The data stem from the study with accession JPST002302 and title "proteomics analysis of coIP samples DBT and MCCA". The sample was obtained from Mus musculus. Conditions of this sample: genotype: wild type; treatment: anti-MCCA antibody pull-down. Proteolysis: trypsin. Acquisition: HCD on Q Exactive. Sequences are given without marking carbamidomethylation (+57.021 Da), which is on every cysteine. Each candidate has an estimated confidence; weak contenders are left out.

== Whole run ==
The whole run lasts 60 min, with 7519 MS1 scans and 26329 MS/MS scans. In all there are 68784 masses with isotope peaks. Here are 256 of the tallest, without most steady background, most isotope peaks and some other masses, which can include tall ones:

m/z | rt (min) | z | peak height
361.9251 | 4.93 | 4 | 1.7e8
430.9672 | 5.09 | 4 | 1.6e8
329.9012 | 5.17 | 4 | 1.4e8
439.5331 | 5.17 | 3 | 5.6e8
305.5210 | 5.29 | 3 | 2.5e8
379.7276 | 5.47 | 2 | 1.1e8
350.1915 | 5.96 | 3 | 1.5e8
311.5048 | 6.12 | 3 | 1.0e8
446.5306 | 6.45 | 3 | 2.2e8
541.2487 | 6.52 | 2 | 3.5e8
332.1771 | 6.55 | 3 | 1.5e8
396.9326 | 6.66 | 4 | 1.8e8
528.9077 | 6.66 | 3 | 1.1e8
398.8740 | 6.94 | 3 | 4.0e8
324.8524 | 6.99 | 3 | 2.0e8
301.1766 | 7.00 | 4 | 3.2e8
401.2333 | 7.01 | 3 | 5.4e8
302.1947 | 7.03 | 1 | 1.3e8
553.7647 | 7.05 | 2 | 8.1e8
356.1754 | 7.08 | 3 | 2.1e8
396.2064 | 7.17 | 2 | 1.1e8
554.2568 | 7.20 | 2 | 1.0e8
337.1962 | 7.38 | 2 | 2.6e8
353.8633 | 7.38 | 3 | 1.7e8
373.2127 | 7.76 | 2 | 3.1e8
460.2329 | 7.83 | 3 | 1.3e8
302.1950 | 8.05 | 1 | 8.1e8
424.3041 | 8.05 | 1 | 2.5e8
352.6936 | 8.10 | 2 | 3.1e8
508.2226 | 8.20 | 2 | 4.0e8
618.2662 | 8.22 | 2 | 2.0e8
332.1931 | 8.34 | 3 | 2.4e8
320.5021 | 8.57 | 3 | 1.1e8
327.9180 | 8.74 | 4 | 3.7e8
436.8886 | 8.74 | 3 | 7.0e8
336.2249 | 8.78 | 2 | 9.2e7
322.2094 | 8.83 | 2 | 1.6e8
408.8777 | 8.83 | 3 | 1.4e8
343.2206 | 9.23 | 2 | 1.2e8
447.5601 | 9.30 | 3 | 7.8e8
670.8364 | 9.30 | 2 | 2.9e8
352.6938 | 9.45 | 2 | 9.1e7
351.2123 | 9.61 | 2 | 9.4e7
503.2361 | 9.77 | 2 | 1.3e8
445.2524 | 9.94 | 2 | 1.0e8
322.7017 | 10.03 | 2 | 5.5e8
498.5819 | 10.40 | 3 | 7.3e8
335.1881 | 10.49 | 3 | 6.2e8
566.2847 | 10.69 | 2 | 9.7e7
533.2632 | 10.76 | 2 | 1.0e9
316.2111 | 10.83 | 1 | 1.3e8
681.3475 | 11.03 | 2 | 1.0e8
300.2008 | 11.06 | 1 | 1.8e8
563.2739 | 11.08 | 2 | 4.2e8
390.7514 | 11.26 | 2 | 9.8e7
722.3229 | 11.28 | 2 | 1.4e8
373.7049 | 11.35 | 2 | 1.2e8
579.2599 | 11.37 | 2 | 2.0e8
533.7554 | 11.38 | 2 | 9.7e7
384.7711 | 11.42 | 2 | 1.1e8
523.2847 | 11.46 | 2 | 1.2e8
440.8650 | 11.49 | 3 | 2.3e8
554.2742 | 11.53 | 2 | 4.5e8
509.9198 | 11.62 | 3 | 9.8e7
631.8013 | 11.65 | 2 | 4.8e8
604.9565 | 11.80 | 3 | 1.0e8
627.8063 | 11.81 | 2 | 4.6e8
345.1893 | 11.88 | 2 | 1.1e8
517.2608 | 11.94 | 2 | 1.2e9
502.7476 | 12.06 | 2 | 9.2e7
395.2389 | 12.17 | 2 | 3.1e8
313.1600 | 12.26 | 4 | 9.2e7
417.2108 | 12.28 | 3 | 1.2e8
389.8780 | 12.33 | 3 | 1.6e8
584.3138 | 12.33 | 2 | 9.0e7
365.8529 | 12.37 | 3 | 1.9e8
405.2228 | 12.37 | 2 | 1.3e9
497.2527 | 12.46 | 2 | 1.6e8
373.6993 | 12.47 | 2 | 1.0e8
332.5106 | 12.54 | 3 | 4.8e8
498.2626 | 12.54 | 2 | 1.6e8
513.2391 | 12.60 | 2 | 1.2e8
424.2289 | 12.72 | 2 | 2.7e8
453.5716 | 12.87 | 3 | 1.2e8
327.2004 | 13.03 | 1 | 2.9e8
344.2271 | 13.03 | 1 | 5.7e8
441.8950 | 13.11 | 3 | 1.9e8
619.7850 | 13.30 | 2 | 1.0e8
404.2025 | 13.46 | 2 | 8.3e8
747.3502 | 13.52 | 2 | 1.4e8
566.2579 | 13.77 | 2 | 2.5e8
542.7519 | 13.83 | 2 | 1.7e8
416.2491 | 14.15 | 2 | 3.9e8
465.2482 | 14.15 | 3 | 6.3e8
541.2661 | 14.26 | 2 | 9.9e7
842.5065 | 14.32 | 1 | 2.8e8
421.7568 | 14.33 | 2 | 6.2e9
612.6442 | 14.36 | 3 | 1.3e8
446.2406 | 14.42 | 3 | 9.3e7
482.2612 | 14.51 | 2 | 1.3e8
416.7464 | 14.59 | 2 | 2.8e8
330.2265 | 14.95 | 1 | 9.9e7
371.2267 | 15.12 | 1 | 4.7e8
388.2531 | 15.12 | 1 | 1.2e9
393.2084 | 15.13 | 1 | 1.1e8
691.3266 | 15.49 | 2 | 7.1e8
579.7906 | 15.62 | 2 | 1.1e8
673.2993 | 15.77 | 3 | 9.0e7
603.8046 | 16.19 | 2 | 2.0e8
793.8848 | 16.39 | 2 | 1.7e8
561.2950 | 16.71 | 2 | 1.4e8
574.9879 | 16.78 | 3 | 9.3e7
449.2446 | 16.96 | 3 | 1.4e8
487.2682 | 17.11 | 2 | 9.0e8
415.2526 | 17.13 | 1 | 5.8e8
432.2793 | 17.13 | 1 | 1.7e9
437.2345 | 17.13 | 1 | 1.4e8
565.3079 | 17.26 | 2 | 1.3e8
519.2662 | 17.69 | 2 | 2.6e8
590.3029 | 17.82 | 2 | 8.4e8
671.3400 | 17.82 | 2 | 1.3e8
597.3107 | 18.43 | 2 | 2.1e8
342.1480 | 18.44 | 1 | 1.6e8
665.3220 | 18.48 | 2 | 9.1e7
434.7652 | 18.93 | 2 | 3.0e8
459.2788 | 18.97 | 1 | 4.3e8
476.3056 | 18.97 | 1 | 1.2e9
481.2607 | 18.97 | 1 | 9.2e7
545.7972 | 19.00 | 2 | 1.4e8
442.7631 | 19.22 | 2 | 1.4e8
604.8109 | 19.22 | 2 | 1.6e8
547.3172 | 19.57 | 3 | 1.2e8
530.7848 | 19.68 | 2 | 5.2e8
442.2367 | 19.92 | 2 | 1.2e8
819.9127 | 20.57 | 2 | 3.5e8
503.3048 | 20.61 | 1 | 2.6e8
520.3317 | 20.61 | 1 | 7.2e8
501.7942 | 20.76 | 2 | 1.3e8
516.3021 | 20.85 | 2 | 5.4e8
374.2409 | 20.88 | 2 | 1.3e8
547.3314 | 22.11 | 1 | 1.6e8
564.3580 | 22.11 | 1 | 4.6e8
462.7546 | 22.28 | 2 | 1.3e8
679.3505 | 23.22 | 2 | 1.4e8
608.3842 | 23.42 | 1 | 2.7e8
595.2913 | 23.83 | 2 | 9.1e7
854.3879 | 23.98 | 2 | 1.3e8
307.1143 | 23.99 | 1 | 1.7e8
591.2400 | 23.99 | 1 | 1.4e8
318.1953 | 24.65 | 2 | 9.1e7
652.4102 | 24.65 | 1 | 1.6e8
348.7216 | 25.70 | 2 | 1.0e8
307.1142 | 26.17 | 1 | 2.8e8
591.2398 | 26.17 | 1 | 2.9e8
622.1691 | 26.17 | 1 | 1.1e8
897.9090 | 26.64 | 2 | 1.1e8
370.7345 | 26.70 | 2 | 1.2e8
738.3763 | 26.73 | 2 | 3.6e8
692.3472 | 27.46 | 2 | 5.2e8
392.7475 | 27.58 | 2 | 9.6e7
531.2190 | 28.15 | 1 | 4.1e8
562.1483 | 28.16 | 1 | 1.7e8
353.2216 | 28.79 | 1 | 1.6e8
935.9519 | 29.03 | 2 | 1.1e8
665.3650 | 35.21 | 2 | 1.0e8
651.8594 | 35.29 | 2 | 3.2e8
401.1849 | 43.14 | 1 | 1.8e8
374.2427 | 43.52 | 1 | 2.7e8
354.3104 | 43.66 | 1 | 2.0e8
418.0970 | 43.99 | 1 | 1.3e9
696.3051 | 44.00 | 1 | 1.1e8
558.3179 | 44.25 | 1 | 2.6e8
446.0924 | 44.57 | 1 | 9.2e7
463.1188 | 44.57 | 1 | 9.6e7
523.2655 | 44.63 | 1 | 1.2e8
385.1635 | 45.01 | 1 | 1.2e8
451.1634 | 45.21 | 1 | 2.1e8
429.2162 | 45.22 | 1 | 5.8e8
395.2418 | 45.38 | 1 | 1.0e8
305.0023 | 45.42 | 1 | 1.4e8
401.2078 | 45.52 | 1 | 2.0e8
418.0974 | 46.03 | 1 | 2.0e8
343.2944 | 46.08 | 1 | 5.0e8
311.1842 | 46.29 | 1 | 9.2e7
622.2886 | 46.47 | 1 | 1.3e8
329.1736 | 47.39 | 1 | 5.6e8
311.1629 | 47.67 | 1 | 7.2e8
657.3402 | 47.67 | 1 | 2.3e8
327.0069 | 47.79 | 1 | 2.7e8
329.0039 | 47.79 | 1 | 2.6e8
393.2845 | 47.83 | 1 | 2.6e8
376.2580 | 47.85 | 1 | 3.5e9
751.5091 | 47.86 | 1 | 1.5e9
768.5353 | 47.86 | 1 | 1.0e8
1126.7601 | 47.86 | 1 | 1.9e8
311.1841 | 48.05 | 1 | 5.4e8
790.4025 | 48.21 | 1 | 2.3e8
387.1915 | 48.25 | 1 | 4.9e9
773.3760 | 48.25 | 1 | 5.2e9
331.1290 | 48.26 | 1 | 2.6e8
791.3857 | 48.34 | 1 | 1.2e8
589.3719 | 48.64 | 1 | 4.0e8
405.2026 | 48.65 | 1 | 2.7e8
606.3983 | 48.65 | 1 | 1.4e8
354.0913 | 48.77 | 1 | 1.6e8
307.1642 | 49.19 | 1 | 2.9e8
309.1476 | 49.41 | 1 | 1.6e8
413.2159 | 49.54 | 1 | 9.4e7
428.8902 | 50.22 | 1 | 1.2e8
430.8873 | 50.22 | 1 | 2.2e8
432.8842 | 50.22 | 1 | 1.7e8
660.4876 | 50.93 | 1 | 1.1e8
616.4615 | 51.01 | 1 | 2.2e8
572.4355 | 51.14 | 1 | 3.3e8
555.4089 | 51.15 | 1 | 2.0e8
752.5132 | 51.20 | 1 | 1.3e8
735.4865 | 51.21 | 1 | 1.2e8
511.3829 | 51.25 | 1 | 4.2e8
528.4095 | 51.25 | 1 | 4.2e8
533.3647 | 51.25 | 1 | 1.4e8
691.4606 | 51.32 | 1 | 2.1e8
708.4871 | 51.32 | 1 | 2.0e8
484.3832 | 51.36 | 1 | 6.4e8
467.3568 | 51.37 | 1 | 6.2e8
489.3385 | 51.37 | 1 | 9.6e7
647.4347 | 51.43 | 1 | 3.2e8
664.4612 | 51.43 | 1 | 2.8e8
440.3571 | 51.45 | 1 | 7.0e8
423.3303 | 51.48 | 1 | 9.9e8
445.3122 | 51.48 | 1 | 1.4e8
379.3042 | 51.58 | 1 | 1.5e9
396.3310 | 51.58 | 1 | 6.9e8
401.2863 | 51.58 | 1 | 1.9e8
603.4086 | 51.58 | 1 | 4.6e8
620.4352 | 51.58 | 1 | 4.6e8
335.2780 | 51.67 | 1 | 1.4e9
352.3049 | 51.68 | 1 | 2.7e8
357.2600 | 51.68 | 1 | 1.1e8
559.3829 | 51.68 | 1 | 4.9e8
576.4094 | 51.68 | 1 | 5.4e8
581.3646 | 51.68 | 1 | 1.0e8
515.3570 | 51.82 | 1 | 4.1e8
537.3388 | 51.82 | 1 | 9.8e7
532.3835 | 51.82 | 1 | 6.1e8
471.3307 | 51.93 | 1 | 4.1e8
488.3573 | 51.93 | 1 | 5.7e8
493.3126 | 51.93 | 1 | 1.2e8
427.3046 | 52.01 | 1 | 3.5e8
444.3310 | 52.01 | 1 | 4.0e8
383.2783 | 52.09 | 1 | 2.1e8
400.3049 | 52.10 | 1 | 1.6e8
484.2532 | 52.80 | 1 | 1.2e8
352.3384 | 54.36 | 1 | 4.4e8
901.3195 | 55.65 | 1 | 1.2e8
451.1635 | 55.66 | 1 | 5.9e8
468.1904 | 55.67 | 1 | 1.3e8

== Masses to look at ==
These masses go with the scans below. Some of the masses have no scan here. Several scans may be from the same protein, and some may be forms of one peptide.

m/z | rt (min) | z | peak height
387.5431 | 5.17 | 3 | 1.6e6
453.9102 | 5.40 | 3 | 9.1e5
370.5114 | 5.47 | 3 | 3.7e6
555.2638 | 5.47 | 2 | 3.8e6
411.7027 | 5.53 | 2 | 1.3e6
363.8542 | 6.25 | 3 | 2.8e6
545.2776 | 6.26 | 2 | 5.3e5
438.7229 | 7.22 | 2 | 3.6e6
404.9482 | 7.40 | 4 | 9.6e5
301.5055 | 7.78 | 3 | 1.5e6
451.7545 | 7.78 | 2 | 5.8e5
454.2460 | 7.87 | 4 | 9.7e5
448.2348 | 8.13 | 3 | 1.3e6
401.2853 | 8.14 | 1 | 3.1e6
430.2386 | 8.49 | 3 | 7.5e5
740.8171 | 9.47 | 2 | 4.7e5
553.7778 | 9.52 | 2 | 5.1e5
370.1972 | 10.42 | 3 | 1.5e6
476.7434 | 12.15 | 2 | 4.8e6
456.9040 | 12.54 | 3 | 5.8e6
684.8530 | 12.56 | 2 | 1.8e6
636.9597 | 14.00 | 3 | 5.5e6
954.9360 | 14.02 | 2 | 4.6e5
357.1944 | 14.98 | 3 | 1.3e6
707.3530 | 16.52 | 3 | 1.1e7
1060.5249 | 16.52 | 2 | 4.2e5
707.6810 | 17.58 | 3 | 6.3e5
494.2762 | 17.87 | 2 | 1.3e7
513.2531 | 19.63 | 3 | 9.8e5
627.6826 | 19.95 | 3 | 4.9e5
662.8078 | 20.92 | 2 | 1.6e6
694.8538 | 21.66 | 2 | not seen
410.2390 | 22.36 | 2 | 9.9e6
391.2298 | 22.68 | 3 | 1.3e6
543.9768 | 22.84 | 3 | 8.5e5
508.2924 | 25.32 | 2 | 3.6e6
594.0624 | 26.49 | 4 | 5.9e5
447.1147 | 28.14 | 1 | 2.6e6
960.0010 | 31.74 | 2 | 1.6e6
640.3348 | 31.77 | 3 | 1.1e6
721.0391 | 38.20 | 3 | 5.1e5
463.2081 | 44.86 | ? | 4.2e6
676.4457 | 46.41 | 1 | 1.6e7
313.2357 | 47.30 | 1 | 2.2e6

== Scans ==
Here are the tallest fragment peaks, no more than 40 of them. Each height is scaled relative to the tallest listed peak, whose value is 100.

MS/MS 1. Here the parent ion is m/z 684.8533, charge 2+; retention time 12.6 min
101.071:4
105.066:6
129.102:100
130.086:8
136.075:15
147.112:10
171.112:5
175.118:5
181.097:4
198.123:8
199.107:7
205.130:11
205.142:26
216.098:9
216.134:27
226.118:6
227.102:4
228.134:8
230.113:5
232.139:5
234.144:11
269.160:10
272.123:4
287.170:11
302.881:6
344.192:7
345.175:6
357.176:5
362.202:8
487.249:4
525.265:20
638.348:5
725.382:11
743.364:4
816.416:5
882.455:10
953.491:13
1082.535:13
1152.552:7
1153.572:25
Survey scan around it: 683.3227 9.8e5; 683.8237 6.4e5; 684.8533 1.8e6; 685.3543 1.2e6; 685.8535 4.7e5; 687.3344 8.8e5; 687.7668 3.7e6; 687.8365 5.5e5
Fragment assignments: Q immonium (101.071), y1-H2O (129.102), y1-NH3 (130.086), Y immonium (136.075), y1 (147.112), b2-H2O (198.123), b2-NH3 (199.107), b2 (216.134), b3-H2O (269.160), internal-AEA (272.123), b3 (287.170), b5 (487.249), y7 (882.455), y8 (953.491), y9 (1082.535), y10 (1153.572)
Suggested sequence: SKAEAETLYQTK - 90%

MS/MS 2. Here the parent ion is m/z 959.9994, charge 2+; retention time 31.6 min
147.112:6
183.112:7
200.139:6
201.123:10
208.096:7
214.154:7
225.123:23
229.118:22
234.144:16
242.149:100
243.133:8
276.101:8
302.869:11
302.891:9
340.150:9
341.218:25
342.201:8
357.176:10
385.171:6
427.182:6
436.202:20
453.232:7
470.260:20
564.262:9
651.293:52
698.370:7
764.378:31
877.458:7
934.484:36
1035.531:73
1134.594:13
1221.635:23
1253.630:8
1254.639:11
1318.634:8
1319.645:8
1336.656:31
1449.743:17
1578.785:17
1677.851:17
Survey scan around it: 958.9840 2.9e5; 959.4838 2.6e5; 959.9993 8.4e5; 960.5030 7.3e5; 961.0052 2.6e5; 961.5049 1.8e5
Fragment assignments: y1 (147.112), internal-VT-H2O (183.112), internal-VT (201.123), a2 (214.154), b2-NH3 (225.123), internal-VE (229.118), y2 (234.144), b2 (242.149), internal-EL (243.133), b3 (341.218), internal-VEL (342.201), internal-QVE (357.176), y4 (436.202), b4-NH3 (453.232), b4 (470.260), y5 (564.262), y6 (651.293), b6 (698.370), y7 (764.378), y8 (877.458), y9 (934.484), y10 (1035.531), y11 (1134.594), y12 (1221.635), y13-H2O (1318.634), y13-H2O isotope (1319.645), y13 (1336.656), y14 (1449.743), y15 (1578.785), y16 (1677.851)
Suggested sequence: LQVELDSVTGLLSQSDSK - 99%

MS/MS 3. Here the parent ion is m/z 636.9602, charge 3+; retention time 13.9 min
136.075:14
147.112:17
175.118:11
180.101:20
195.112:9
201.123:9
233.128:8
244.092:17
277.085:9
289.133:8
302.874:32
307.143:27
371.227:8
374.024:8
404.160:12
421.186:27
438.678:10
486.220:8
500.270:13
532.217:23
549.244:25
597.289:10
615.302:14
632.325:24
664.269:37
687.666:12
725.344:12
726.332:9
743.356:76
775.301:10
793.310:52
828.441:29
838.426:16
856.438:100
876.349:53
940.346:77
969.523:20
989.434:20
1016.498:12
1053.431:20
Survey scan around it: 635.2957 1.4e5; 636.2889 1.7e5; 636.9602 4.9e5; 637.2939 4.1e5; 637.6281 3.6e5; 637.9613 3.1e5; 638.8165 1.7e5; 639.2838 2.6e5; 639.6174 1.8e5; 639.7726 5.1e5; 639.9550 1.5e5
Fragment assignments: y1 (147.112), internal-DQ (244.092), internal-M(ox)E (277.085), y2-H2O (289.133), y2 (307.143), b3 (371.227), y3-NH3 (404.160), y3 (421.186), internal-EDQI (486.220), b4 (500.270), y4-NH3 (532.217), y4 (549.244), b5-H2O (597.289), b5 (615.302), y5 (664.269), b6-H2O (725.344), b6-NH3 (726.332), b6 (743.356), y6-H2O (775.301), y6 (793.310), a7 (828.441), b7-H2O (838.426), b7 (856.438), y7-CH4SO (876.349), y7 (940.346), b8 (969.523), y8-CH4SO (989.434), y8 (1053.431)
Suggested sequence: KLEEDQIIM(ox)EDQNCK - 99%

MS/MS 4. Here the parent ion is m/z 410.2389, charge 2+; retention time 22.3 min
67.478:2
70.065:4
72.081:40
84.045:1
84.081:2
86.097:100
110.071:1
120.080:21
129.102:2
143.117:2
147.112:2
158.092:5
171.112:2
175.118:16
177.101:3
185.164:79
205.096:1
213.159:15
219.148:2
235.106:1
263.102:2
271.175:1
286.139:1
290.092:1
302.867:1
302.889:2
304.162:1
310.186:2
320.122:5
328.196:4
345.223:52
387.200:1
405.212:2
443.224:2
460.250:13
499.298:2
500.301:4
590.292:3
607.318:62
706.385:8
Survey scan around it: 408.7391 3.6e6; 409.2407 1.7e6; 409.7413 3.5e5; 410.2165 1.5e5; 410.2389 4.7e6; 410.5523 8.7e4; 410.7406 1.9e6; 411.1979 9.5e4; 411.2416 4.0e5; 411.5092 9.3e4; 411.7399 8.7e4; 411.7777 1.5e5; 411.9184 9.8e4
Fragment assignments: V immonium (72.081), L/I immonium (86.097), F immonium (120.080), internal-GL-CO (143.117), y1-NH3 (158.092), internal-GL (171.112), y1 (175.118), a2 (185.164), b2 (213.159), internal-FD-CO (235.106), internal-FD (263.102), y2-NH3 (271.175), internal-DGL (286.139), y5^2 (304.162), internal-FDG (320.122), y3-NH3 (328.196), y3 (345.223), y4-NH3 (443.224), y4 (460.250), y5-NH3 (590.292), y5 (607.318), y6 (706.385)
Suggested sequence: LVFDGLR - 99%

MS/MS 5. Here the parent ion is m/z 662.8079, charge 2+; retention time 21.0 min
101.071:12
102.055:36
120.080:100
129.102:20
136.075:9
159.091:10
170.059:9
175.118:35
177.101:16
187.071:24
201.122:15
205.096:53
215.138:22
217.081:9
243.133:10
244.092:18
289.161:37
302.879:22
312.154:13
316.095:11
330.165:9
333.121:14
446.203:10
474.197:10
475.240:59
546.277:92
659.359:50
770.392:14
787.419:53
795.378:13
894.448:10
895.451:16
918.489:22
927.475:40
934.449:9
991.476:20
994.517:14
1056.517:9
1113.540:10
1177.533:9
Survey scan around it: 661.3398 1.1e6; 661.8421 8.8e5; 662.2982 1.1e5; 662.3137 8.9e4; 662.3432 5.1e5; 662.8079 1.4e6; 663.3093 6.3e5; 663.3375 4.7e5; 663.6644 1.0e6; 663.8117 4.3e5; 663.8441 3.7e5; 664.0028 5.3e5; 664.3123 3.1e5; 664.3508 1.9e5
Fragment assignments: Q immonium (101.071), E immonium (102.055), F immonium (120.080), W immonium (159.091), y1 (175.118), a2 (177.101), internal-GE (187.071), b2 (205.096), internal-GEG (244.092), y2 (289.161), internal-GM(ox)Q (333.121), internal-GM(ox)QL (446.203), b5-CH4SO (474.197), y3 (475.240), y4 (546.277), y5 (659.359), y6-NH3 (770.392), y6 (787.419), y8-CH4SO (927.475), y7 (934.449), y8 (991.476), y9-CH4SO (1056.517), y10-CH4SO (1113.540), y10 (1177.533)
Suggested sequence: FGEGM(ox)QLAWNR - 99%

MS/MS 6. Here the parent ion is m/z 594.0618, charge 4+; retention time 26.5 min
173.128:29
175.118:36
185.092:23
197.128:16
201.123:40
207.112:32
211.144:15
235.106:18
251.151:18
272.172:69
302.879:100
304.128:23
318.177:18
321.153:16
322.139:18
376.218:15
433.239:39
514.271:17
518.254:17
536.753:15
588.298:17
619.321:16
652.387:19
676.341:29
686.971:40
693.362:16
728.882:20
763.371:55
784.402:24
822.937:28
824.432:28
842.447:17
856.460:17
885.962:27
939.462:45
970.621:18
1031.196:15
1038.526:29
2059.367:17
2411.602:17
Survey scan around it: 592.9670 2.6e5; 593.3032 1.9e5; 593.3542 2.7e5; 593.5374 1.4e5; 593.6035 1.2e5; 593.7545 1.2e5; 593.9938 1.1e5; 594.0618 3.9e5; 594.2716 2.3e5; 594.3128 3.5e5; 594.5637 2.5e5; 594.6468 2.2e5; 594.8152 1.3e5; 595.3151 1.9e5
Fragment assignments: y1 (175.118), a2 (207.112), b2 (235.106), b3-H2O (304.128), b3 (322.139), y11^2 (588.298), internal-PLHVN(deam)G (619.321), y6 (652.387), y13^2 (693.362), y14^2 (728.882), y15-NH3^2 (784.402), y8 (824.432), y16^2 (842.447), y17^2 (885.962), y9 (939.462), y10 (1038.526)
Suggested sequence: AYSLAPSVQAPLHVN(deam)GDGGIHIR - 99%

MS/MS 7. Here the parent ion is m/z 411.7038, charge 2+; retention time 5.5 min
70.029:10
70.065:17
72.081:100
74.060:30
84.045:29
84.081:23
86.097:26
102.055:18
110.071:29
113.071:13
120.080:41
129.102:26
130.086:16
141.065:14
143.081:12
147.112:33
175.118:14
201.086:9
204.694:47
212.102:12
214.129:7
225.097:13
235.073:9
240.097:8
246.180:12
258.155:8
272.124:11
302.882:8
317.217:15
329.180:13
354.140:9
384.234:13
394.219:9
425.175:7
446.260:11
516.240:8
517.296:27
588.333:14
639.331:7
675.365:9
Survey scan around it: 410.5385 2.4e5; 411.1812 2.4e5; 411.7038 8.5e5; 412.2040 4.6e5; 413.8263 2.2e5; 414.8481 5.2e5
Fragment assignments: V immonium (72.081), E-H2O immonium (84.045), K-NH3 immonium (84.081), E immonium (102.055), y1-H2O (129.102), y1-NH3 (130.086), y1 (147.112), b2 (235.073), y2 (246.180), internal-AAE (272.124), y3 (317.217), y7-H2O^2 (329.180), y4 (446.260), y5 (517.296), y6 (588.333), y7 (675.365)
Suggested sequence: M(ox)SAAEAVK - 99%

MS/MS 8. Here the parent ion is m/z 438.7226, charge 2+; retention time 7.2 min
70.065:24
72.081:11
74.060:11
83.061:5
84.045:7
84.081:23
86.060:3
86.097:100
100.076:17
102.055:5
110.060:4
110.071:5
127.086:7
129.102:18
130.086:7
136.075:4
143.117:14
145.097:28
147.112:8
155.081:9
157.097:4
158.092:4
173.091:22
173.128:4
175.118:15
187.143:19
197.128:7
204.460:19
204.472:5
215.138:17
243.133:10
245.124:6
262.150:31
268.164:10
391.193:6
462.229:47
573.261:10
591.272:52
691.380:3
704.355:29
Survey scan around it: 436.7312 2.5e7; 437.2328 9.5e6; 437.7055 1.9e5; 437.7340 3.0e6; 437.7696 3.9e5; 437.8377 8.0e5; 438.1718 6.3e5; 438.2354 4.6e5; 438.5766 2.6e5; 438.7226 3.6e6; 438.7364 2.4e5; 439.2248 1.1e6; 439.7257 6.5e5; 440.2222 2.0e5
Fragment assignments: T immonium (74.060), E-H2O immonium (84.045), L/I immonium (86.097), E immonium (102.055), a2 (145.097), b2-H2O (155.081), y1-NH3 (158.092), b2 (173.091), y1 (175.118), internal-TL-CO (187.143), internal-TL-H2O (197.128), internal-TL (215.138), internal-LE (243.133), y2-NH3 (245.124), y2 (262.150), b3-H2O (268.164), y3 (391.193), y4 (462.229), y5-H2O (573.261), y5 (591.272), y6 (704.355)
Suggested sequence: ATLEAESR - 99%

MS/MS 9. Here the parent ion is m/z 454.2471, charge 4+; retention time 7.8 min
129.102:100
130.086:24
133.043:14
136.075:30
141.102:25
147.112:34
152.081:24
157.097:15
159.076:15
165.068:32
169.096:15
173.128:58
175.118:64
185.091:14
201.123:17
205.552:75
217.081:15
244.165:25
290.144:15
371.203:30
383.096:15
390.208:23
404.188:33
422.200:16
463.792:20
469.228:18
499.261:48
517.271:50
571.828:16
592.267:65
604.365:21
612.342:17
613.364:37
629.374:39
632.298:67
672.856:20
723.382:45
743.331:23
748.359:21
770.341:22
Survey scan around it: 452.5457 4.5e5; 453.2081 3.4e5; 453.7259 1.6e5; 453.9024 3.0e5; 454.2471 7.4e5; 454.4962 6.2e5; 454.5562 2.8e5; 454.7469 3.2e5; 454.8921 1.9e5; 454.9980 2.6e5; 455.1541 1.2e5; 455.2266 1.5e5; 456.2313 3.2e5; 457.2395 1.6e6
Fragment assignments: y1-H2O (129.102), y1-NH3 (130.086), a2 (141.102), y1 (147.112), b2 (169.096), y9^2 (463.792), y11^2 (571.828), y6 (613.364), y13^2 (672.856), y14^2 (723.382)
Suggested sequence: APSLTSDSEGKKPAQAVK - 90%

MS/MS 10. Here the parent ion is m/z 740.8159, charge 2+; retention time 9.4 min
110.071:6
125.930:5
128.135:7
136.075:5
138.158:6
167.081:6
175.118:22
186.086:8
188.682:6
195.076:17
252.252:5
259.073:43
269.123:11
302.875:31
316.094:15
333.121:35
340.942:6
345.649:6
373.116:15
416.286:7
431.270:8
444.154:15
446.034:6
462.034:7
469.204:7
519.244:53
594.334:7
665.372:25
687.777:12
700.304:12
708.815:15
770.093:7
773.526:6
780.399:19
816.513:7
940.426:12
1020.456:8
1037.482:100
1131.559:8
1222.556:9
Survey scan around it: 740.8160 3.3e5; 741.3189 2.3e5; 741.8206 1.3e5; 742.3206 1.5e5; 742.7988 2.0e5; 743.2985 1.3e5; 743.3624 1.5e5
Fragment assignments: Y immonium (136.075), y1 (175.118), internal-GQ (186.086), b2-CH4SO (195.076), b2 (259.073), b3 (316.094), internal-M(ox)GQ (333.121), internal-PCD (373.116), y3 (431.270), b4 (444.154), y8^2 (519.244), y4 (594.334), y5 (665.372), p-CH4SO^2 (708.815), y6 (780.399), y7 (940.426), y8-NH3 (1020.456), y8 (1037.482), y10 (1222.556)
Suggested sequence: (pyro)-QM(ox)GQPCDAYQKR - 99%

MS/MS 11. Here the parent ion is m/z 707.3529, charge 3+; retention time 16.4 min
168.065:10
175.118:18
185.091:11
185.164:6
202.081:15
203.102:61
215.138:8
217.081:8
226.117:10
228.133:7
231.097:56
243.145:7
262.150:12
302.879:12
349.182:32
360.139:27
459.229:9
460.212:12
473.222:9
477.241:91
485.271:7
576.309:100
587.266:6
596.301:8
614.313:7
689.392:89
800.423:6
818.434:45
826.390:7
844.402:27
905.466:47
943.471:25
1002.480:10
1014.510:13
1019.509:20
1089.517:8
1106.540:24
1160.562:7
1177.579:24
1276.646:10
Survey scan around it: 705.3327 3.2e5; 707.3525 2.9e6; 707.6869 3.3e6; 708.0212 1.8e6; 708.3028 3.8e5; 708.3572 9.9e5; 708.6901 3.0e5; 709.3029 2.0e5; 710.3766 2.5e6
Fragment assignments: y1 (175.118), internal-SN (202.081), a2 (203.102), internal-SE (217.081), internal-LN (228.133), b2 (231.097), internal-NK (243.145), y2 (262.150), y3 (349.182), b3 (360.139), y4-H2O (459.229), y4-NH3 (460.212), b4 (473.222), y4 (477.241), internal-ELNK (485.271), y5 (576.309), b5 (587.266), y6 (689.392), y7-H2O (800.423), y7 (818.434), b7-H2O (826.390), b7 (844.402), y8 (905.466), b8 (943.471), y9-NH3 (1002.480), b9 (1014.510), y9 (1019.509), y10-NH3 (1089.517), y10 (1106.540), y11 (1177.579), y12 (1276.646)
Suggested sequence: TEELNKEVASNSELVQSSR - 99%

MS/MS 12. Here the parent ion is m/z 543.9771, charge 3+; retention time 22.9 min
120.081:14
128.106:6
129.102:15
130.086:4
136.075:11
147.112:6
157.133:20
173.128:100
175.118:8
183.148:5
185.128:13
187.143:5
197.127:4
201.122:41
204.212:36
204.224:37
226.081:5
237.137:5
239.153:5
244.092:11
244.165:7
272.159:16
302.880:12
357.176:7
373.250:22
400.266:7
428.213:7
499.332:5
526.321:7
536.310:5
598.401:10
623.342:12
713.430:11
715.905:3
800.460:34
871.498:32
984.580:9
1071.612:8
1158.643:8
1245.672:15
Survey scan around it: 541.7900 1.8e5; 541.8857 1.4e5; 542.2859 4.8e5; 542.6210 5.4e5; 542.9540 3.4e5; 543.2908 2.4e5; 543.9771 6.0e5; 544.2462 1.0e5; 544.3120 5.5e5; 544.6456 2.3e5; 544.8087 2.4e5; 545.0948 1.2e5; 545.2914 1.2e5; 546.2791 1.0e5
Fragment assignments: y1-H2O (129.102), y1-NH3 (130.086), y1 (147.112), internal-LA-CO (157.133), a2 (173.128), internal-LA (185.128), b2 (201.122), y2 (244.165), b3 (272.159), y3 (400.266), y4 (499.332), y10^2 (536.310), y5 (598.401), y12^2 (623.342), y6 (713.430), y7 (800.460), y8 (871.498), y9 (984.580), y10 (1071.612), y11 (1158.643), y12 (1245.672)
Suggested sequence: SLAISSSLASDVVRPK - 99%

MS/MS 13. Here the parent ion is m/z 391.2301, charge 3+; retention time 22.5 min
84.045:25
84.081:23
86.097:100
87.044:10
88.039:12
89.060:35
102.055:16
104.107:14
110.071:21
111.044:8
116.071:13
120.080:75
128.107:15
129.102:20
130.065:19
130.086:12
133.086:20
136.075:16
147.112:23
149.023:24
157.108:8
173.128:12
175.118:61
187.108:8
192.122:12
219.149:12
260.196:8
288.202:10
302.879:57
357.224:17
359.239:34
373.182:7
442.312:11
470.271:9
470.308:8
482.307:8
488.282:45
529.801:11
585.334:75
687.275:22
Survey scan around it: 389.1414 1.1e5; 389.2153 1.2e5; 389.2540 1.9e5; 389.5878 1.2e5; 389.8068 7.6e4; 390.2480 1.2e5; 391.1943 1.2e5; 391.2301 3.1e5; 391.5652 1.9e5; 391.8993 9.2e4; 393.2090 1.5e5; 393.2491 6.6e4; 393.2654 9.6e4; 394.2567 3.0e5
Fragment assignments: E-H2O immonium (84.045), L/I immonium (86.097), D immonium (88.039), E immonium (102.055), y1-H2O (157.108), y1 (175.118), y2 (288.202), b3 (357.224), y3 (359.239), a4 (442.312), y4-H2O (470.271), b4 (470.308), y4 (488.282), b5 (585.334)
Suggested sequence: RLSLDVEALR - 99%

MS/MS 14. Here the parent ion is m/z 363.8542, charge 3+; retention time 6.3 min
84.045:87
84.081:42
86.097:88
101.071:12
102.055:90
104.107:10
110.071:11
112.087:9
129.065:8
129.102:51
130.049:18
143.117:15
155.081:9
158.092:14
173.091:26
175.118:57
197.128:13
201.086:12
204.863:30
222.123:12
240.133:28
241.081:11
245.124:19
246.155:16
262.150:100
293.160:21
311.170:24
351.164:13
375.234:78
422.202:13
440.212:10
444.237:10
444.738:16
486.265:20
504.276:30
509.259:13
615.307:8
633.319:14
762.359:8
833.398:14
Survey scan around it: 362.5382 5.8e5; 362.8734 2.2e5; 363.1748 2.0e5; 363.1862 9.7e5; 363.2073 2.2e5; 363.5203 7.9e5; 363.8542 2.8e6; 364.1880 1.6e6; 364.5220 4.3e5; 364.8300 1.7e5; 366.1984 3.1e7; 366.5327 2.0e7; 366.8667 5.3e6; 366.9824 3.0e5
Fragment assignments: E-H2O immonium (84.045), K-NH3 immonium (84.081), L/I immonium (86.097), a1 (101.071), E immonium (102.055), R-NH3 immonium (112.087), y1-NH3 (158.092), internal-AE-CO (173.091), y1 (175.118), internal-AE (201.086), b2-NH3 (240.133), y2-NH3 (245.124), y2 (262.150), b3-NH3 (311.170), y3 (375.234), b4-NH3 (440.212), y4-H2O (486.265), y4 (504.276), y5-H2O (615.307), y5 (633.319), y6 (762.359), y7 (833.398)
Suggested sequence: QKAEEELSR - 99%

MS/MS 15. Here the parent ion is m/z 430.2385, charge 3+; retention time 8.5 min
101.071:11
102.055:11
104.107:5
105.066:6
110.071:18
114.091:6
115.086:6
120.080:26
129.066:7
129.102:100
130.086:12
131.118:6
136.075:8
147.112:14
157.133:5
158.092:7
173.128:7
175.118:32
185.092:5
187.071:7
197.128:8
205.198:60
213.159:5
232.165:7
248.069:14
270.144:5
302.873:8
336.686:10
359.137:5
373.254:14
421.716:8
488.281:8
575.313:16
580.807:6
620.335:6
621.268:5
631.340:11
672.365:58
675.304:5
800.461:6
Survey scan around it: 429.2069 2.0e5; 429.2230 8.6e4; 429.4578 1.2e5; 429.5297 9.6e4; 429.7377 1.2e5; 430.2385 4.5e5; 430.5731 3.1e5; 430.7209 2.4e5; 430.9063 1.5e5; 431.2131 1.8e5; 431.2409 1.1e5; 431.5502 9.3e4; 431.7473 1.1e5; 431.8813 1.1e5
Fragment assignments: y1-NH3 (158.092), y1 (175.118), y6^2 (336.686), b3-NH3 (359.137), y3 (373.254), y4 (488.281), y5 (575.313), y10^2 (580.807), y6 (672.365), y7 (800.461)
Suggested sequence: KSCLKPSDVVR - 99%

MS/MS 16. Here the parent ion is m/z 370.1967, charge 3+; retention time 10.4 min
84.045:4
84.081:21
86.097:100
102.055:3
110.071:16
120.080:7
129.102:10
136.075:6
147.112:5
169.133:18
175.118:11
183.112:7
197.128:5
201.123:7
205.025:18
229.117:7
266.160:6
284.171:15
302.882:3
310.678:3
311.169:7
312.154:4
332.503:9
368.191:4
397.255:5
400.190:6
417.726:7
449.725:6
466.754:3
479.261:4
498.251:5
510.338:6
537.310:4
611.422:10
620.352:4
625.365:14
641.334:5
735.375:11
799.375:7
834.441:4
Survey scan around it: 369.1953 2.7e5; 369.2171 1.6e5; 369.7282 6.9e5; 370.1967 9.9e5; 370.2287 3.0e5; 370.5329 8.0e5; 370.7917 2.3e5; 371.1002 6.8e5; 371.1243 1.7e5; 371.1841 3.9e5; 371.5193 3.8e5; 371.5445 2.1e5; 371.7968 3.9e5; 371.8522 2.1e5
Fragment assignments: K-NH3 immonium (84.081), L/I immonium (86.097), Y immonium (136.075), y1 (175.118), internal-PVD (312.154), y8^3 (332.503), y6-CH4SO^2 (368.191), y6^2 (400.190), y7-CH4SO^2 (417.726), y7^2 (449.725), y8^2 (498.251), y4 (537.310), y5-CH4SO (620.352), y6-CH4SO (735.375), y6 (799.375), y7-CH4SO (834.441)
Suggested sequence: LPVDM(ox)AYKR - 99%

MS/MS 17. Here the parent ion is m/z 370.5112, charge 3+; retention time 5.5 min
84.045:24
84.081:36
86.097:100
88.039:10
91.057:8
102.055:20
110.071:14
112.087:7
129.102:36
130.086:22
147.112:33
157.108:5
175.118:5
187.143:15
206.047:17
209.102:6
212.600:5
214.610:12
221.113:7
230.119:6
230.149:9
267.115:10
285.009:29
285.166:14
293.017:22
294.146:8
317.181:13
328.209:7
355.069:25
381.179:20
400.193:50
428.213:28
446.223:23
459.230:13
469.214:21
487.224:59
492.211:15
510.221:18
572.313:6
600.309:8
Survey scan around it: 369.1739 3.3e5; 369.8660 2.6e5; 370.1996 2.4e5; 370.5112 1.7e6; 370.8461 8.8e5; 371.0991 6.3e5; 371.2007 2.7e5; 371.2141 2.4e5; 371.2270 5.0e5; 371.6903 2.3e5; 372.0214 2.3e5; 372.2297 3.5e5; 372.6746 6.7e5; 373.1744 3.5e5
Fragment assignments: E-H2O immonium (84.045), K-NH3 immonium (84.081), L/I immonium (86.097), D immonium (88.039), E immonium (102.055), R-NH3 immonium (112.087), y1-H2O (129.102), y1-NH3 (130.086), y1 (147.112), y2-CH4SO (230.149), b2 (285.166), y2 (294.146), y3-CH4SO (317.181), y3 (381.179), b3 (400.193), y4-CH4SO (446.223), a4 (459.230), b4-H2O (469.214), b4 (487.224), y4-H2O (492.211), y4 (510.221), a5 (572.313), b5 (600.309)
Suggested sequence: RQDSLESM(ox)K - 99%

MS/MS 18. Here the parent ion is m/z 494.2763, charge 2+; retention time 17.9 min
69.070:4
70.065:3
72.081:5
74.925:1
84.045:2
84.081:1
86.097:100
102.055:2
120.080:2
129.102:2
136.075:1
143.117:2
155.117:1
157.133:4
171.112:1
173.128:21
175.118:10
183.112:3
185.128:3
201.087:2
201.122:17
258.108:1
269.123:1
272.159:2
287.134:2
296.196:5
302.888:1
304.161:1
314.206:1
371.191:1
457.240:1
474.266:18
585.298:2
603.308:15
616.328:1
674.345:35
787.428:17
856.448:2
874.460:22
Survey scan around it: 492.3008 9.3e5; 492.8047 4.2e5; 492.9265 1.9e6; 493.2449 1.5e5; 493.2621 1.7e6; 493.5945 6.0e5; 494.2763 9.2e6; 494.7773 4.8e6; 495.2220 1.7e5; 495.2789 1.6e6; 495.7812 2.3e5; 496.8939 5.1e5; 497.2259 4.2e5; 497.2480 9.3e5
Fragment assignments: E-H2O immonium (84.045), L/I immonium (86.097), E immonium (102.055), internal-GI-CO (143.117), internal-IA-CO (157.133), internal-GI (171.112), a2 (173.128), y1 (175.118), b2-H2O (183.112), internal-IA (185.128), internal-AE (201.087), b2 (201.122), internal-AEG (258.108), internal-SIA (272.159), y2-NH3 (287.134), b3-H2O (296.196), y2 (304.161), b3 (314.206), internal-IAEG (371.191), y4-NH3 (457.240), y4 (474.266), y5-H2O (585.298), y5 (603.308), y6 (674.345), y7 (787.428), y8-H2O (856.448), y8 (874.460)
Suggested sequence: ISIAEGIER - 99%

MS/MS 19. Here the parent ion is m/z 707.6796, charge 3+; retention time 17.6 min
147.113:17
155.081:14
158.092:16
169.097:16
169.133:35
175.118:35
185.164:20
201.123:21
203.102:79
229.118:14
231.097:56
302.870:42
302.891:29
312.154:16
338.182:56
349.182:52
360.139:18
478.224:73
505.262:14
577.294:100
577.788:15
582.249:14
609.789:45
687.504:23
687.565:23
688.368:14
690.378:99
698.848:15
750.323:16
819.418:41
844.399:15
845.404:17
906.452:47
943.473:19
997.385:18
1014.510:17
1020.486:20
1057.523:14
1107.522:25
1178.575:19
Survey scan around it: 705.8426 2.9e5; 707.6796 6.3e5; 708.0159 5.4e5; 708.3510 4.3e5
Against scan 11, this peptide measures about 0.98 Da heavier. Recurring here: scan 11's b2, b3, b7, b8, b9, y1 and y3. Shifted by that mass: that scan's y4 to 478.224, y5 to 577.294, y6 to 690.378, y7 to 819.418, y8 to 906.452.
Fragment assignments: y1-NH3 (158.092), y1 (175.118), internal-EV-CO (201.123), a2 (203.102), internal-EV (229.118), b2 (231.097), y3 (349.182), b3 (360.139), y4 (478.224), y5 (577.294), y6 (690.378), y7 (819.418), b7 (844.399), y8 (906.452), b8 (943.473), b9 (1014.510), y9 (1020.486), y10 (1107.522), y11 (1178.575)
Suggested sequence: TEELNKEVASNSELVQ(deam)SSR - 99%

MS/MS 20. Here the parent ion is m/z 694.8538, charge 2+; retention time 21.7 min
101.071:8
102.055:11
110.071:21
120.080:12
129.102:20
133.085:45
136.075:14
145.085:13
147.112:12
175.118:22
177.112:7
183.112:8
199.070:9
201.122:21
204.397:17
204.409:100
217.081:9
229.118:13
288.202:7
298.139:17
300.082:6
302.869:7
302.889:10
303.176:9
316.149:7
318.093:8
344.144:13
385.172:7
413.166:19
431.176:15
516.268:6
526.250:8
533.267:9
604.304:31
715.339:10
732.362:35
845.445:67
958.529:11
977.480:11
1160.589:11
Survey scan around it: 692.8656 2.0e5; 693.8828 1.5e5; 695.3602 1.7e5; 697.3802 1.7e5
Fragment assignments: Q immonium (101.071), E immonium (102.055), y1 (175.118), a2 (201.122), b2 (229.118), internal-N(deam)DS-H2O (300.082), y2 (303.176), a3 (316.149), internal-N(deam)DS (318.093), b3 (344.144), b4-H2O (413.166), b4 (431.176), b5-H2O (526.250), y4 (533.267), y5 (604.304), y6-NH3 (715.339), y6 (732.362), y7 (845.445), y8 (958.529), y10 (1160.589)
Suggested sequence: LN(deam)DSILQATEQR - 98%

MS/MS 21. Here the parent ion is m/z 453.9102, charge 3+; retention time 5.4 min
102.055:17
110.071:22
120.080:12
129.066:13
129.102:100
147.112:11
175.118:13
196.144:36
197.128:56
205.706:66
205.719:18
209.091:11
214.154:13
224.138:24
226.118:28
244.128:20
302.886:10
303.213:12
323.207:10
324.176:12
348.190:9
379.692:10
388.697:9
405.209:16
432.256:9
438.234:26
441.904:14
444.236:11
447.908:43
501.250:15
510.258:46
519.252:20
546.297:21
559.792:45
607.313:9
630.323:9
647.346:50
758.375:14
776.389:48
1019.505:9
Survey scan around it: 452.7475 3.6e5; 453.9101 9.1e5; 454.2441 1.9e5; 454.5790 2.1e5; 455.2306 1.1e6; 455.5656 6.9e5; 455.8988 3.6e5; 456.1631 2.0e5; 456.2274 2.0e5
Fragment assignments: E immonium (102.055), y1-H2O (129.102), y1 (147.112), a2 (214.154), b2-H2O (224.138), internal-DK (244.128), y2 (303.213), b3-H2O (323.207), y5^2 (324.176), b6-H2O^2 (348.190), y6-H2O^2 (379.692), y6^2 (388.697), y3 (432.256), b4-H2O (438.234), y7-NH3^2 (444.236), p-H2O^3 (447.908), y8-H2O^2 (501.250), y8^2 (510.258), y4 (546.297), y9^2 (559.792), b10^2 (607.313), y5-NH3 (630.323), y5 (647.346), y6-H2O (758.375), y6 (776.389), y8 (1019.505)
Suggested sequence: QLVDKETNERK - 99%

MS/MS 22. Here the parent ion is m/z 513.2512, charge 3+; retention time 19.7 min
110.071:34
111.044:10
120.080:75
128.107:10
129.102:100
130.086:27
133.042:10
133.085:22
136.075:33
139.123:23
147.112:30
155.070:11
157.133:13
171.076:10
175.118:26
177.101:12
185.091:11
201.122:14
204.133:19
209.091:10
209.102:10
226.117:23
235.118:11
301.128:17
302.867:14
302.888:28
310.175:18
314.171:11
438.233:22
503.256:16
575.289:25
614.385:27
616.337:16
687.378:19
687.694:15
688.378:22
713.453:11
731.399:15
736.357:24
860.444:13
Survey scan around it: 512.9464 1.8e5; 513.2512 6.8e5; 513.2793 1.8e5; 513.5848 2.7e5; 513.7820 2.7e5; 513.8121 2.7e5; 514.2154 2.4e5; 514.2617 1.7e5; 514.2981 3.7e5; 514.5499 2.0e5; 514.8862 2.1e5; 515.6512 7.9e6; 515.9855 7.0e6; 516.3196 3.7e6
Fragment assignments: H immonium (110.071), F immonium (120.080), y1-H2O (129.102), y1-NH3 (130.086), C(cam) immonium (133.042), Y immonium (136.075), y1 (147.112), y2 (204.133), b2-H2O (226.117), y4 (438.233), y5 (575.289), y6 (688.378)
Suggested sequence: DKADFCIIHYAGK - 90%

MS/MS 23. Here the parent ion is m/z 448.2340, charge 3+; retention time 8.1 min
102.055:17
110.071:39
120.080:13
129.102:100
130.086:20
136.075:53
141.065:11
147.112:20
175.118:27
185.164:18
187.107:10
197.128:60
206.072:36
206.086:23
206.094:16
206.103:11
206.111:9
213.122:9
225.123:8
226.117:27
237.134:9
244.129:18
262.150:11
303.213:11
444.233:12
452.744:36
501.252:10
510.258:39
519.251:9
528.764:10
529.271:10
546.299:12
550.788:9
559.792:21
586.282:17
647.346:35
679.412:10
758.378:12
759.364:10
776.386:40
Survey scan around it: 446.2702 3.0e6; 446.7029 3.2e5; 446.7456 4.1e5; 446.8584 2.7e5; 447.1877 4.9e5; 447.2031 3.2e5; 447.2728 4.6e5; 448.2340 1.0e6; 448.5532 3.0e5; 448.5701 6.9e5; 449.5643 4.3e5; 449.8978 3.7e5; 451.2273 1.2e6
Relative to scan 21, this peptide measures about 17.03 Da lighter. Shared peaks include scan 21's y1, y2, y4, y5, y6, y8^2 and y9^2.
Fragment assignments: E immonium (102.055), y1-H2O (129.102), y1-NH3 (130.086), y1 (147.112), a2 (197.128), b2 (225.123), internal-DK (244.129), y2 (303.213), y7-NH3^2 (444.233), y7^2 (452.744), y8-H2O^2 (501.252), y8^2 (510.258), y4-NH3 (529.271), y4 (546.299), y9-H2O^2 (550.788), y9^2 (559.792), y5 (647.346), y6-H2O (758.378), y6-NH3 (759.364), y6 (776.386)
Suggested sequence: (pyro)-QLVDKETNERK - 99%

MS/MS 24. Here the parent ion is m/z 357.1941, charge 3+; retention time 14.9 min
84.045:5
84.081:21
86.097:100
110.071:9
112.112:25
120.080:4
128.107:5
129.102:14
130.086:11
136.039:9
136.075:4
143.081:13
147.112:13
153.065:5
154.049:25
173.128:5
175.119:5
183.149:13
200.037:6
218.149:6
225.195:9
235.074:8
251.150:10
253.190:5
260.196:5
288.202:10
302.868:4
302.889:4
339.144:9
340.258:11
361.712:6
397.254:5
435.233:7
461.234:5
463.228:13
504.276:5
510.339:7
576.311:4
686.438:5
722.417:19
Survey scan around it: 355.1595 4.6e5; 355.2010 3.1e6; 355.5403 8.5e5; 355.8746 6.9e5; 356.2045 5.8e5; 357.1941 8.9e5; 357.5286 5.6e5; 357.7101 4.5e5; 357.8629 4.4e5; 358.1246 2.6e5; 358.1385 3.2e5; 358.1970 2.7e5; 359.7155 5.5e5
Fragment assignments: K-NH3 immonium (84.081), L/I immonium (86.097), H immonium (110.071), y1-H2O (129.102), y1-NH3 (130.086), y1 (147.112), a2 (173.128), internal-SM(ox) (235.074), internal-LH (251.150), y2 (260.196), y6^2 (361.712), y3 (397.254), y7^2 (435.233), internal-PDLH (463.228), y4 (510.339), internal-PDLHL (576.311), y6 (722.417)
Suggested sequence: ISM(ox)PDLHLK - 99%

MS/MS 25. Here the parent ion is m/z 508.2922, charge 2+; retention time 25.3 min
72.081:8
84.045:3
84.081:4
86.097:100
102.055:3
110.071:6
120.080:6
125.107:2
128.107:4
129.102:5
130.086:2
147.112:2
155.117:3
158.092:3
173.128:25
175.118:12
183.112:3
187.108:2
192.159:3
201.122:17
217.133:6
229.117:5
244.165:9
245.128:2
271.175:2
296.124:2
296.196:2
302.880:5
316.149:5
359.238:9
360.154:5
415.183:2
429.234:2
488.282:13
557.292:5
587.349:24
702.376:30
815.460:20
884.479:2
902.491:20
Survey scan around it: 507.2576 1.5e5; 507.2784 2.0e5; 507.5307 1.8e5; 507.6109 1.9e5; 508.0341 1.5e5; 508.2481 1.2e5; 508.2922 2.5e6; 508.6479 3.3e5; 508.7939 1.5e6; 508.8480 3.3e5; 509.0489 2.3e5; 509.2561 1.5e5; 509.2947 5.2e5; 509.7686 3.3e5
Against scan 13, the neutral mass is about 156.10 Da lighter. Shared peaks include scan 13's y1, y3 and y4. Moved by the same mass: that scan's b3 to 201.122 (b2 here), b5 to 429.234 (b4 here).
Fragment assignments: V immonium (72.081), E-H2O immonium (84.045), L/I immonium (86.097), E immonium (102.055), y1-NH3 (158.092), a2 (173.128), y1 (175.118), b2-H2O (183.112), b2 (201.122), internal-LD (229.117), y2-NH3 (271.175), b3-H2O (296.196), internal-SLD (316.149), y3 (359.238), internal-DVEA (415.183), b4 (429.234), y4 (488.282), y5 (587.349), y6 (702.376), y7 (815.460), y8-H2O (884.479), y8 (902.491)
Suggested sequence: LSLDVEALR - 99%

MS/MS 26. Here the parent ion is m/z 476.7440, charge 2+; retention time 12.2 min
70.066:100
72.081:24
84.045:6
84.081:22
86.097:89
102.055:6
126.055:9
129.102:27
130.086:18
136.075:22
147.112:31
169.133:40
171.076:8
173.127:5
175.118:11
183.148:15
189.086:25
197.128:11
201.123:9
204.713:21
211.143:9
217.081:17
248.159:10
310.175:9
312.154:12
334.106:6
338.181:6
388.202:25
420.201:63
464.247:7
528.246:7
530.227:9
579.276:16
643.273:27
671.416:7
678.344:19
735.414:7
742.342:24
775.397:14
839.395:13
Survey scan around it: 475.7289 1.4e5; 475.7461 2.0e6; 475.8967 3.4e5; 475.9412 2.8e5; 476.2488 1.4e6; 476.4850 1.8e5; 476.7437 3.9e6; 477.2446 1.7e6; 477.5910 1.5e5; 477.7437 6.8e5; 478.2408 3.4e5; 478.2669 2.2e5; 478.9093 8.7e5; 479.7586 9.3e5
Fragment assignments: P immonium (70.066), V immonium (72.081), K-NH3 immonium (84.081), L/I immonium (86.097), y1-H2O (129.102), y1-NH3 (130.086), Y immonium (136.075), y1 (147.112), internal-PV-CO (169.133), a2 (183.148), internal-PV (197.128), b2 (211.143), y2 (310.175), internal-PVD (312.154), internal-DM(ox)A (334.106), y7-CH4SO^2 (388.202), y7^2 (420.201), y4-CH4SO (464.247), y4 (528.246), internal-PVDM(ox)A (530.227), y5-CH4SO (579.276), y5 (643.273), y6-CH4SO (678.344), y6 (742.342), y7-CH4SO (775.397), y7 (839.395)
Suggested sequence: LPVDM(ox)AYK - 99%

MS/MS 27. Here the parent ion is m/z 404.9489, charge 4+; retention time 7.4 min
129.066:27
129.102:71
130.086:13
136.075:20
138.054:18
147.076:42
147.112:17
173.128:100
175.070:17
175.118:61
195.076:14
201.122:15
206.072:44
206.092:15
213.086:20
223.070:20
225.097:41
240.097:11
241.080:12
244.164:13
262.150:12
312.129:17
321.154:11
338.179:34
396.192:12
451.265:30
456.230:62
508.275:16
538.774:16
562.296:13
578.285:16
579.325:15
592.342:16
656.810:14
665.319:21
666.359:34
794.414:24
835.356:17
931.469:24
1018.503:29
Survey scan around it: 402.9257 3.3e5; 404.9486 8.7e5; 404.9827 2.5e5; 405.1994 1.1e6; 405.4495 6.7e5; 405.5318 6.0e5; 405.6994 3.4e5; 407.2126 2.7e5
Fragment assignments: Y immonium (136.075), a2 (147.076), b2 (175.070), y1 (175.118), internal-SSH (312.129), y2-NH3 (321.154), y2 (338.179), y3 (451.265), y4-NH3 (562.296), y9^2 (578.285), y4 (579.325), y11-NH3^2 (656.810), y11^2 (665.319), y5 (666.359), y6 (794.414), y7 (931.469), y8 (1018.503)
Suggested sequence: SSLSSHSHQSQIYR - 99%

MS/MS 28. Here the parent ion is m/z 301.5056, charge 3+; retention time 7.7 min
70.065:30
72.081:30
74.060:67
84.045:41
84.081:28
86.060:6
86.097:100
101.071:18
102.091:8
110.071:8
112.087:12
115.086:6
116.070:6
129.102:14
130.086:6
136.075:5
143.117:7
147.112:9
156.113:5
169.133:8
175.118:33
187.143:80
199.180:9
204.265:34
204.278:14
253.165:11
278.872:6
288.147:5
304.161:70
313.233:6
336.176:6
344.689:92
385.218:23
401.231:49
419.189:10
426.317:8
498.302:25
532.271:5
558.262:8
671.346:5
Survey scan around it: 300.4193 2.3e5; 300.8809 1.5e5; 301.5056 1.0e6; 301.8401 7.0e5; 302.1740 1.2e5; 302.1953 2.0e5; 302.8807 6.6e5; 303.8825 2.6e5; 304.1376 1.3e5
Fragment assignments: a1 (74.060), E-H2O immonium (84.045), L/I immonium (86.097), R-NH3 immonium (112.087), y1 (175.118), a2 (187.143), y4^2 (288.147), y2 (304.161), y5-NH3^2 (336.176), y5^2 (344.689), internal-LRD (385.218), y6^2 (401.231), y3 (419.189), internal-LLRD (498.302), y4-NH3 (558.262), y5-NH3 (671.346)
Suggested sequence: TLLRDER - 99%

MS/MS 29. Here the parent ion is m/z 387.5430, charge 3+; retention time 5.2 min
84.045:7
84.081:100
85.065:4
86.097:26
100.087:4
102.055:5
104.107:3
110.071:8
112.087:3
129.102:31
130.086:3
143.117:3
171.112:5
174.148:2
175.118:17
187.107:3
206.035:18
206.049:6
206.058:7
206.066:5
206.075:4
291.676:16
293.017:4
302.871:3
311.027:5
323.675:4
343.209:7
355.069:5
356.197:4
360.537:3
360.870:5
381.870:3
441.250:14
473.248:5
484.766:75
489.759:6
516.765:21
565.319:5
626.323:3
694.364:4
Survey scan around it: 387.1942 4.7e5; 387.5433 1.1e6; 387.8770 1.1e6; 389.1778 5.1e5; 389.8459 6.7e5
Fragment assignments: E-H2O immonium (84.045), K-NH3 immonium (84.081), L/I immonium (86.097), E immonium (102.055), R-NH3 immonium (112.087), y1 (175.118), y5-CH4SO^2 (291.676), y5^2 (323.675), y3 (343.209), p-NH3^3 (381.870), y8-CH4SO^2 (441.250), y8^2 (473.248), y9-CH4SO^2 (484.766), y9^2 (516.765)
Suggested sequence: KSGLEM(ox)RPAR - 99%

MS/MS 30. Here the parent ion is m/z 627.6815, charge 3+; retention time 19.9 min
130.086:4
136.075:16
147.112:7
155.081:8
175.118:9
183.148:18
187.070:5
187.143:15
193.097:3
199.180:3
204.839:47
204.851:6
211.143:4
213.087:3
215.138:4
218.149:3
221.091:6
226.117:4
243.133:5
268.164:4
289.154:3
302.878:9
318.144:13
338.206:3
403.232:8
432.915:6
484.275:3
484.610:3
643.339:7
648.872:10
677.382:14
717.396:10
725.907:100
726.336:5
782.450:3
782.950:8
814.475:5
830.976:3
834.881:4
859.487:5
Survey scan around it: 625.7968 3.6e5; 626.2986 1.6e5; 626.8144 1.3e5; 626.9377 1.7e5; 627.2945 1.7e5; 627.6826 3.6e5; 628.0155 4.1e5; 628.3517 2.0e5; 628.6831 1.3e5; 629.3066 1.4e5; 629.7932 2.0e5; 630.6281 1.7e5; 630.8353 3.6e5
Fragment assignments: Y immonium (136.075), internal-GP (155.081), y1 (175.118), internal-PL-CO (183.148), internal-LT-CO (187.143), a2 (193.097), internal-PL (211.143), internal-LT (215.138), b2 (221.091), internal-GPA (226.117), internal-GPL (268.164), b3 (318.144), y13^2 (648.872), y14^2 (677.382), y15-NH3^2 (717.396), y15^2 (725.907), y16^2 (782.450), y8 (814.475), y17^2 (830.976), y18^2 (859.487)
Suggested sequence: YGPLPGPAASRPATVGLTR - 90%

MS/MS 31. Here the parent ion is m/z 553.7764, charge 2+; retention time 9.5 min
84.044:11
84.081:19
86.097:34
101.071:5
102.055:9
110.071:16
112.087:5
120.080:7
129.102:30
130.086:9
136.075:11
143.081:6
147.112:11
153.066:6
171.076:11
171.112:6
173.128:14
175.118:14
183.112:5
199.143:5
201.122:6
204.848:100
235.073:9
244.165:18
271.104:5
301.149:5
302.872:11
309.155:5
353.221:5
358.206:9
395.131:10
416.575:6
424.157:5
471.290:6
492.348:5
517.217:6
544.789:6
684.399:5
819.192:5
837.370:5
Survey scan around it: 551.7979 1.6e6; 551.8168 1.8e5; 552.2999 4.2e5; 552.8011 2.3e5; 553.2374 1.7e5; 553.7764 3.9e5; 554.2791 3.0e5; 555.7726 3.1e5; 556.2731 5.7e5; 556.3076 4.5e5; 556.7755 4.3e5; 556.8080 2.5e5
Fragment assignments: K-NH3 immonium (84.081), L/I immonium (86.097), y1-H2O (129.102), y1-NH3 (130.086), y1 (147.112), b2-CH4SO (171.076), b2 (235.073), y2 (244.165), internal-SNV (301.149), y3 (358.206), y4 (471.290), y6 (684.399)
Suggested sequence: M(ox)STSNVLNPK - 99%

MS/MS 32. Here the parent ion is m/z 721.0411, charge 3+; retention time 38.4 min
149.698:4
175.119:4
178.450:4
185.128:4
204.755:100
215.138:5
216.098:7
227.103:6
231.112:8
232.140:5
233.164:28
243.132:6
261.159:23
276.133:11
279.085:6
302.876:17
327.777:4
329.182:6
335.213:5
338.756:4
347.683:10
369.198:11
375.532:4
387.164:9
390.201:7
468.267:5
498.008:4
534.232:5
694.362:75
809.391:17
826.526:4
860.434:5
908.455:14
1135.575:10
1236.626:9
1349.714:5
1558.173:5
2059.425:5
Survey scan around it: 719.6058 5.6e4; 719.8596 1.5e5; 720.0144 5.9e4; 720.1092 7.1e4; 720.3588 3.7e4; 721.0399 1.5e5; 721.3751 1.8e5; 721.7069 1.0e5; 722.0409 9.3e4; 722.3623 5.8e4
Fragment assignments: y1 (175.119), internal-LT (215.138), internal-TGG (216.098), internal-PE (227.103), y2 (232.140), a2 (233.164), internal-LE (243.132), b2 (261.159), internal-FQ (276.133), internal-LTGG (329.182), y6^2 (347.683), y3 (369.198), b3 (390.201), y4 (468.267), y6 (694.362), y7 (809.391), y8 (908.455), y11 (1135.575), y12 (1236.626), y13 (1349.714)
Suggested sequence: FLEFQFLTGGLVDPEVHGR - 99%

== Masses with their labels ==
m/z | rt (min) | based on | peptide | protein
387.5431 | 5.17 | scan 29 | KSGLEM(ox)RPAR | Sorbs1
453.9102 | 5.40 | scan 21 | QLVDKETNERK | Dsp
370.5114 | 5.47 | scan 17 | RQDSLESM(ox)K | Dsp
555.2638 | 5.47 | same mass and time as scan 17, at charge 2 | RQDSLESM(ox)K | Dsp
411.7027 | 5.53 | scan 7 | M(ox)SAAEAVK | Dsp
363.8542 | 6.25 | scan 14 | QKAEEELSR | Dsp
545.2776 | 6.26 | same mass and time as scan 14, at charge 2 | QKAEEELSR | Dsp
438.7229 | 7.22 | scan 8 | ATLEAESR | Dsp
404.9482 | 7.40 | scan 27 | SSLSSHSHQSQIYR | Sec16a
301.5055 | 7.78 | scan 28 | TLLRDER | Tln2
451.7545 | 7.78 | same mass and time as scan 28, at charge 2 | TLLRDER | Tln2
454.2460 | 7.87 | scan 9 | APSLTSDSEGKKPAQAVK | Sec16a
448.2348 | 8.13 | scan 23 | (pyro)-QLVDKETNERK | Dsp
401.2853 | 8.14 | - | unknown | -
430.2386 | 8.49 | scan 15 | KSCLKPSDVVR | Sorbs1
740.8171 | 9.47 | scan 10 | (pyro)-QM(ox)GQPCDAYQKR | Dsp
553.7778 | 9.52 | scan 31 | M(ox)STSNVLNPK | Mlip
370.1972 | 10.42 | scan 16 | LPVDM(ox)AYKR | Dsp
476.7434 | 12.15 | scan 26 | LPVDM(ox)AYK | Dsp
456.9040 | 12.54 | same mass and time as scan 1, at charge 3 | SKAEAETLYQTK | -
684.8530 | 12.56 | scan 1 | SKAEAETLYQTK | -
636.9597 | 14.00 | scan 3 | KLEEDQIIM(ox)EDQNCK | Myh9
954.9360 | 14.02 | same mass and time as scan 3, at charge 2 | KLEEDQIIM(ox)EDQNCK | Myh9
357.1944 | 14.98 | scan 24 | ISM(ox)PDLHLK | Ahnak
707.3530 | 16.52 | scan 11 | TEELNKEVASNSELVQSSR | KRT16 of Homo sapiens (or a close relative), a contaminant
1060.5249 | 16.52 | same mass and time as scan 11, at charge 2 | TEELNKEVASNSELVQSSR | KRT16 of Homo sapiens (or a close relative), a contaminant
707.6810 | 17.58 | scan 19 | TEELNKEVASNSELVQ(deam)SSR | KRT16 of Homo sapiens (or a close relative), a contaminant
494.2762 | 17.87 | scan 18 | ISIAEGIER | Dsp
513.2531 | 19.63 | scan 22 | DKADFCIIHYAGK | Myh9 (or a close relative)
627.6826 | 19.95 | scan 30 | YGPLPGPAASRPATVGLTR | Sec16a
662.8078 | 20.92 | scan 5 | FGEGM(ox)QLAWNR | Dsp
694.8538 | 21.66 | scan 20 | LN(deam)DSILQATEQR | Dsp
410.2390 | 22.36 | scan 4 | LVFDGLR | Dsp
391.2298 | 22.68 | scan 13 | RLSLDVEALR | Dsp
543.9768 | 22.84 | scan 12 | SLAISSSLASDVVRPK | Mlip
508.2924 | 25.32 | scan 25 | LSLDVEALR | Dsp
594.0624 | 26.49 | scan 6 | AYSLAPSVQAPLHVN(deam)GDGGIHIR | Sorbs1
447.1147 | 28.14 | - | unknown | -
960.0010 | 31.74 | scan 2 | LQVELDSVTGLLSQSDSK | Myh9
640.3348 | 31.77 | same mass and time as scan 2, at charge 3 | LQVELDSVTGLLSQSDSK | Myh9
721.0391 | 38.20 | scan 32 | FLEFQFLTGGLVDPEVHGR | Dsp
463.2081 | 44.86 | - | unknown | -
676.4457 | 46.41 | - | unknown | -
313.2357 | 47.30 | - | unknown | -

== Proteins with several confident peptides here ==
- Scans 2, 3 and 22: 3 peptides of Myosin-9 (Myh9, Q8VDD5). These scans cover residues 564-576, 975-989 and 1278-1295 of its 1960 residues. 1 of the peptides could also come from a close relative.
- Scans 4, 5, 7, 8, 10, 13, 14, 16, 17, 18, 20, 21, 23, 25, 26 and 32: 15 peptides of Desmoplakin (Dsp, E9Q557). These scans cover residues 107-117, 142-153, 920-928, 1268-1279, 1500-1510, 1583-1591, 1668-1677, 1853-1860, 1978-1984, 2398-2406, 2643-2651, 2719-2726 and 2738-2756 of its 2883 residues.
- Scans 6, 15 and 29: 3 peptides of Sorbin and SH3 domain containing 1 (Sorbs1, A0A668KL65). These scans cover residues 466-475, 737-759 and 818-828 of its 1005 residues.
- Scans 9, 27 and 30: 3 peptides of Protein transport protein Sec16A (Sec16a, E9QAT4). These scans cover residues 504-522, 1383-1396 and 2099-2116 of its 2357 residues.
- Scans 12 and 31: 2 peptides of Muscular LMNA-interacting protein (Mlip, Q5FW52). These scans cover residues 157-172 and 311-320 of its 967 residues.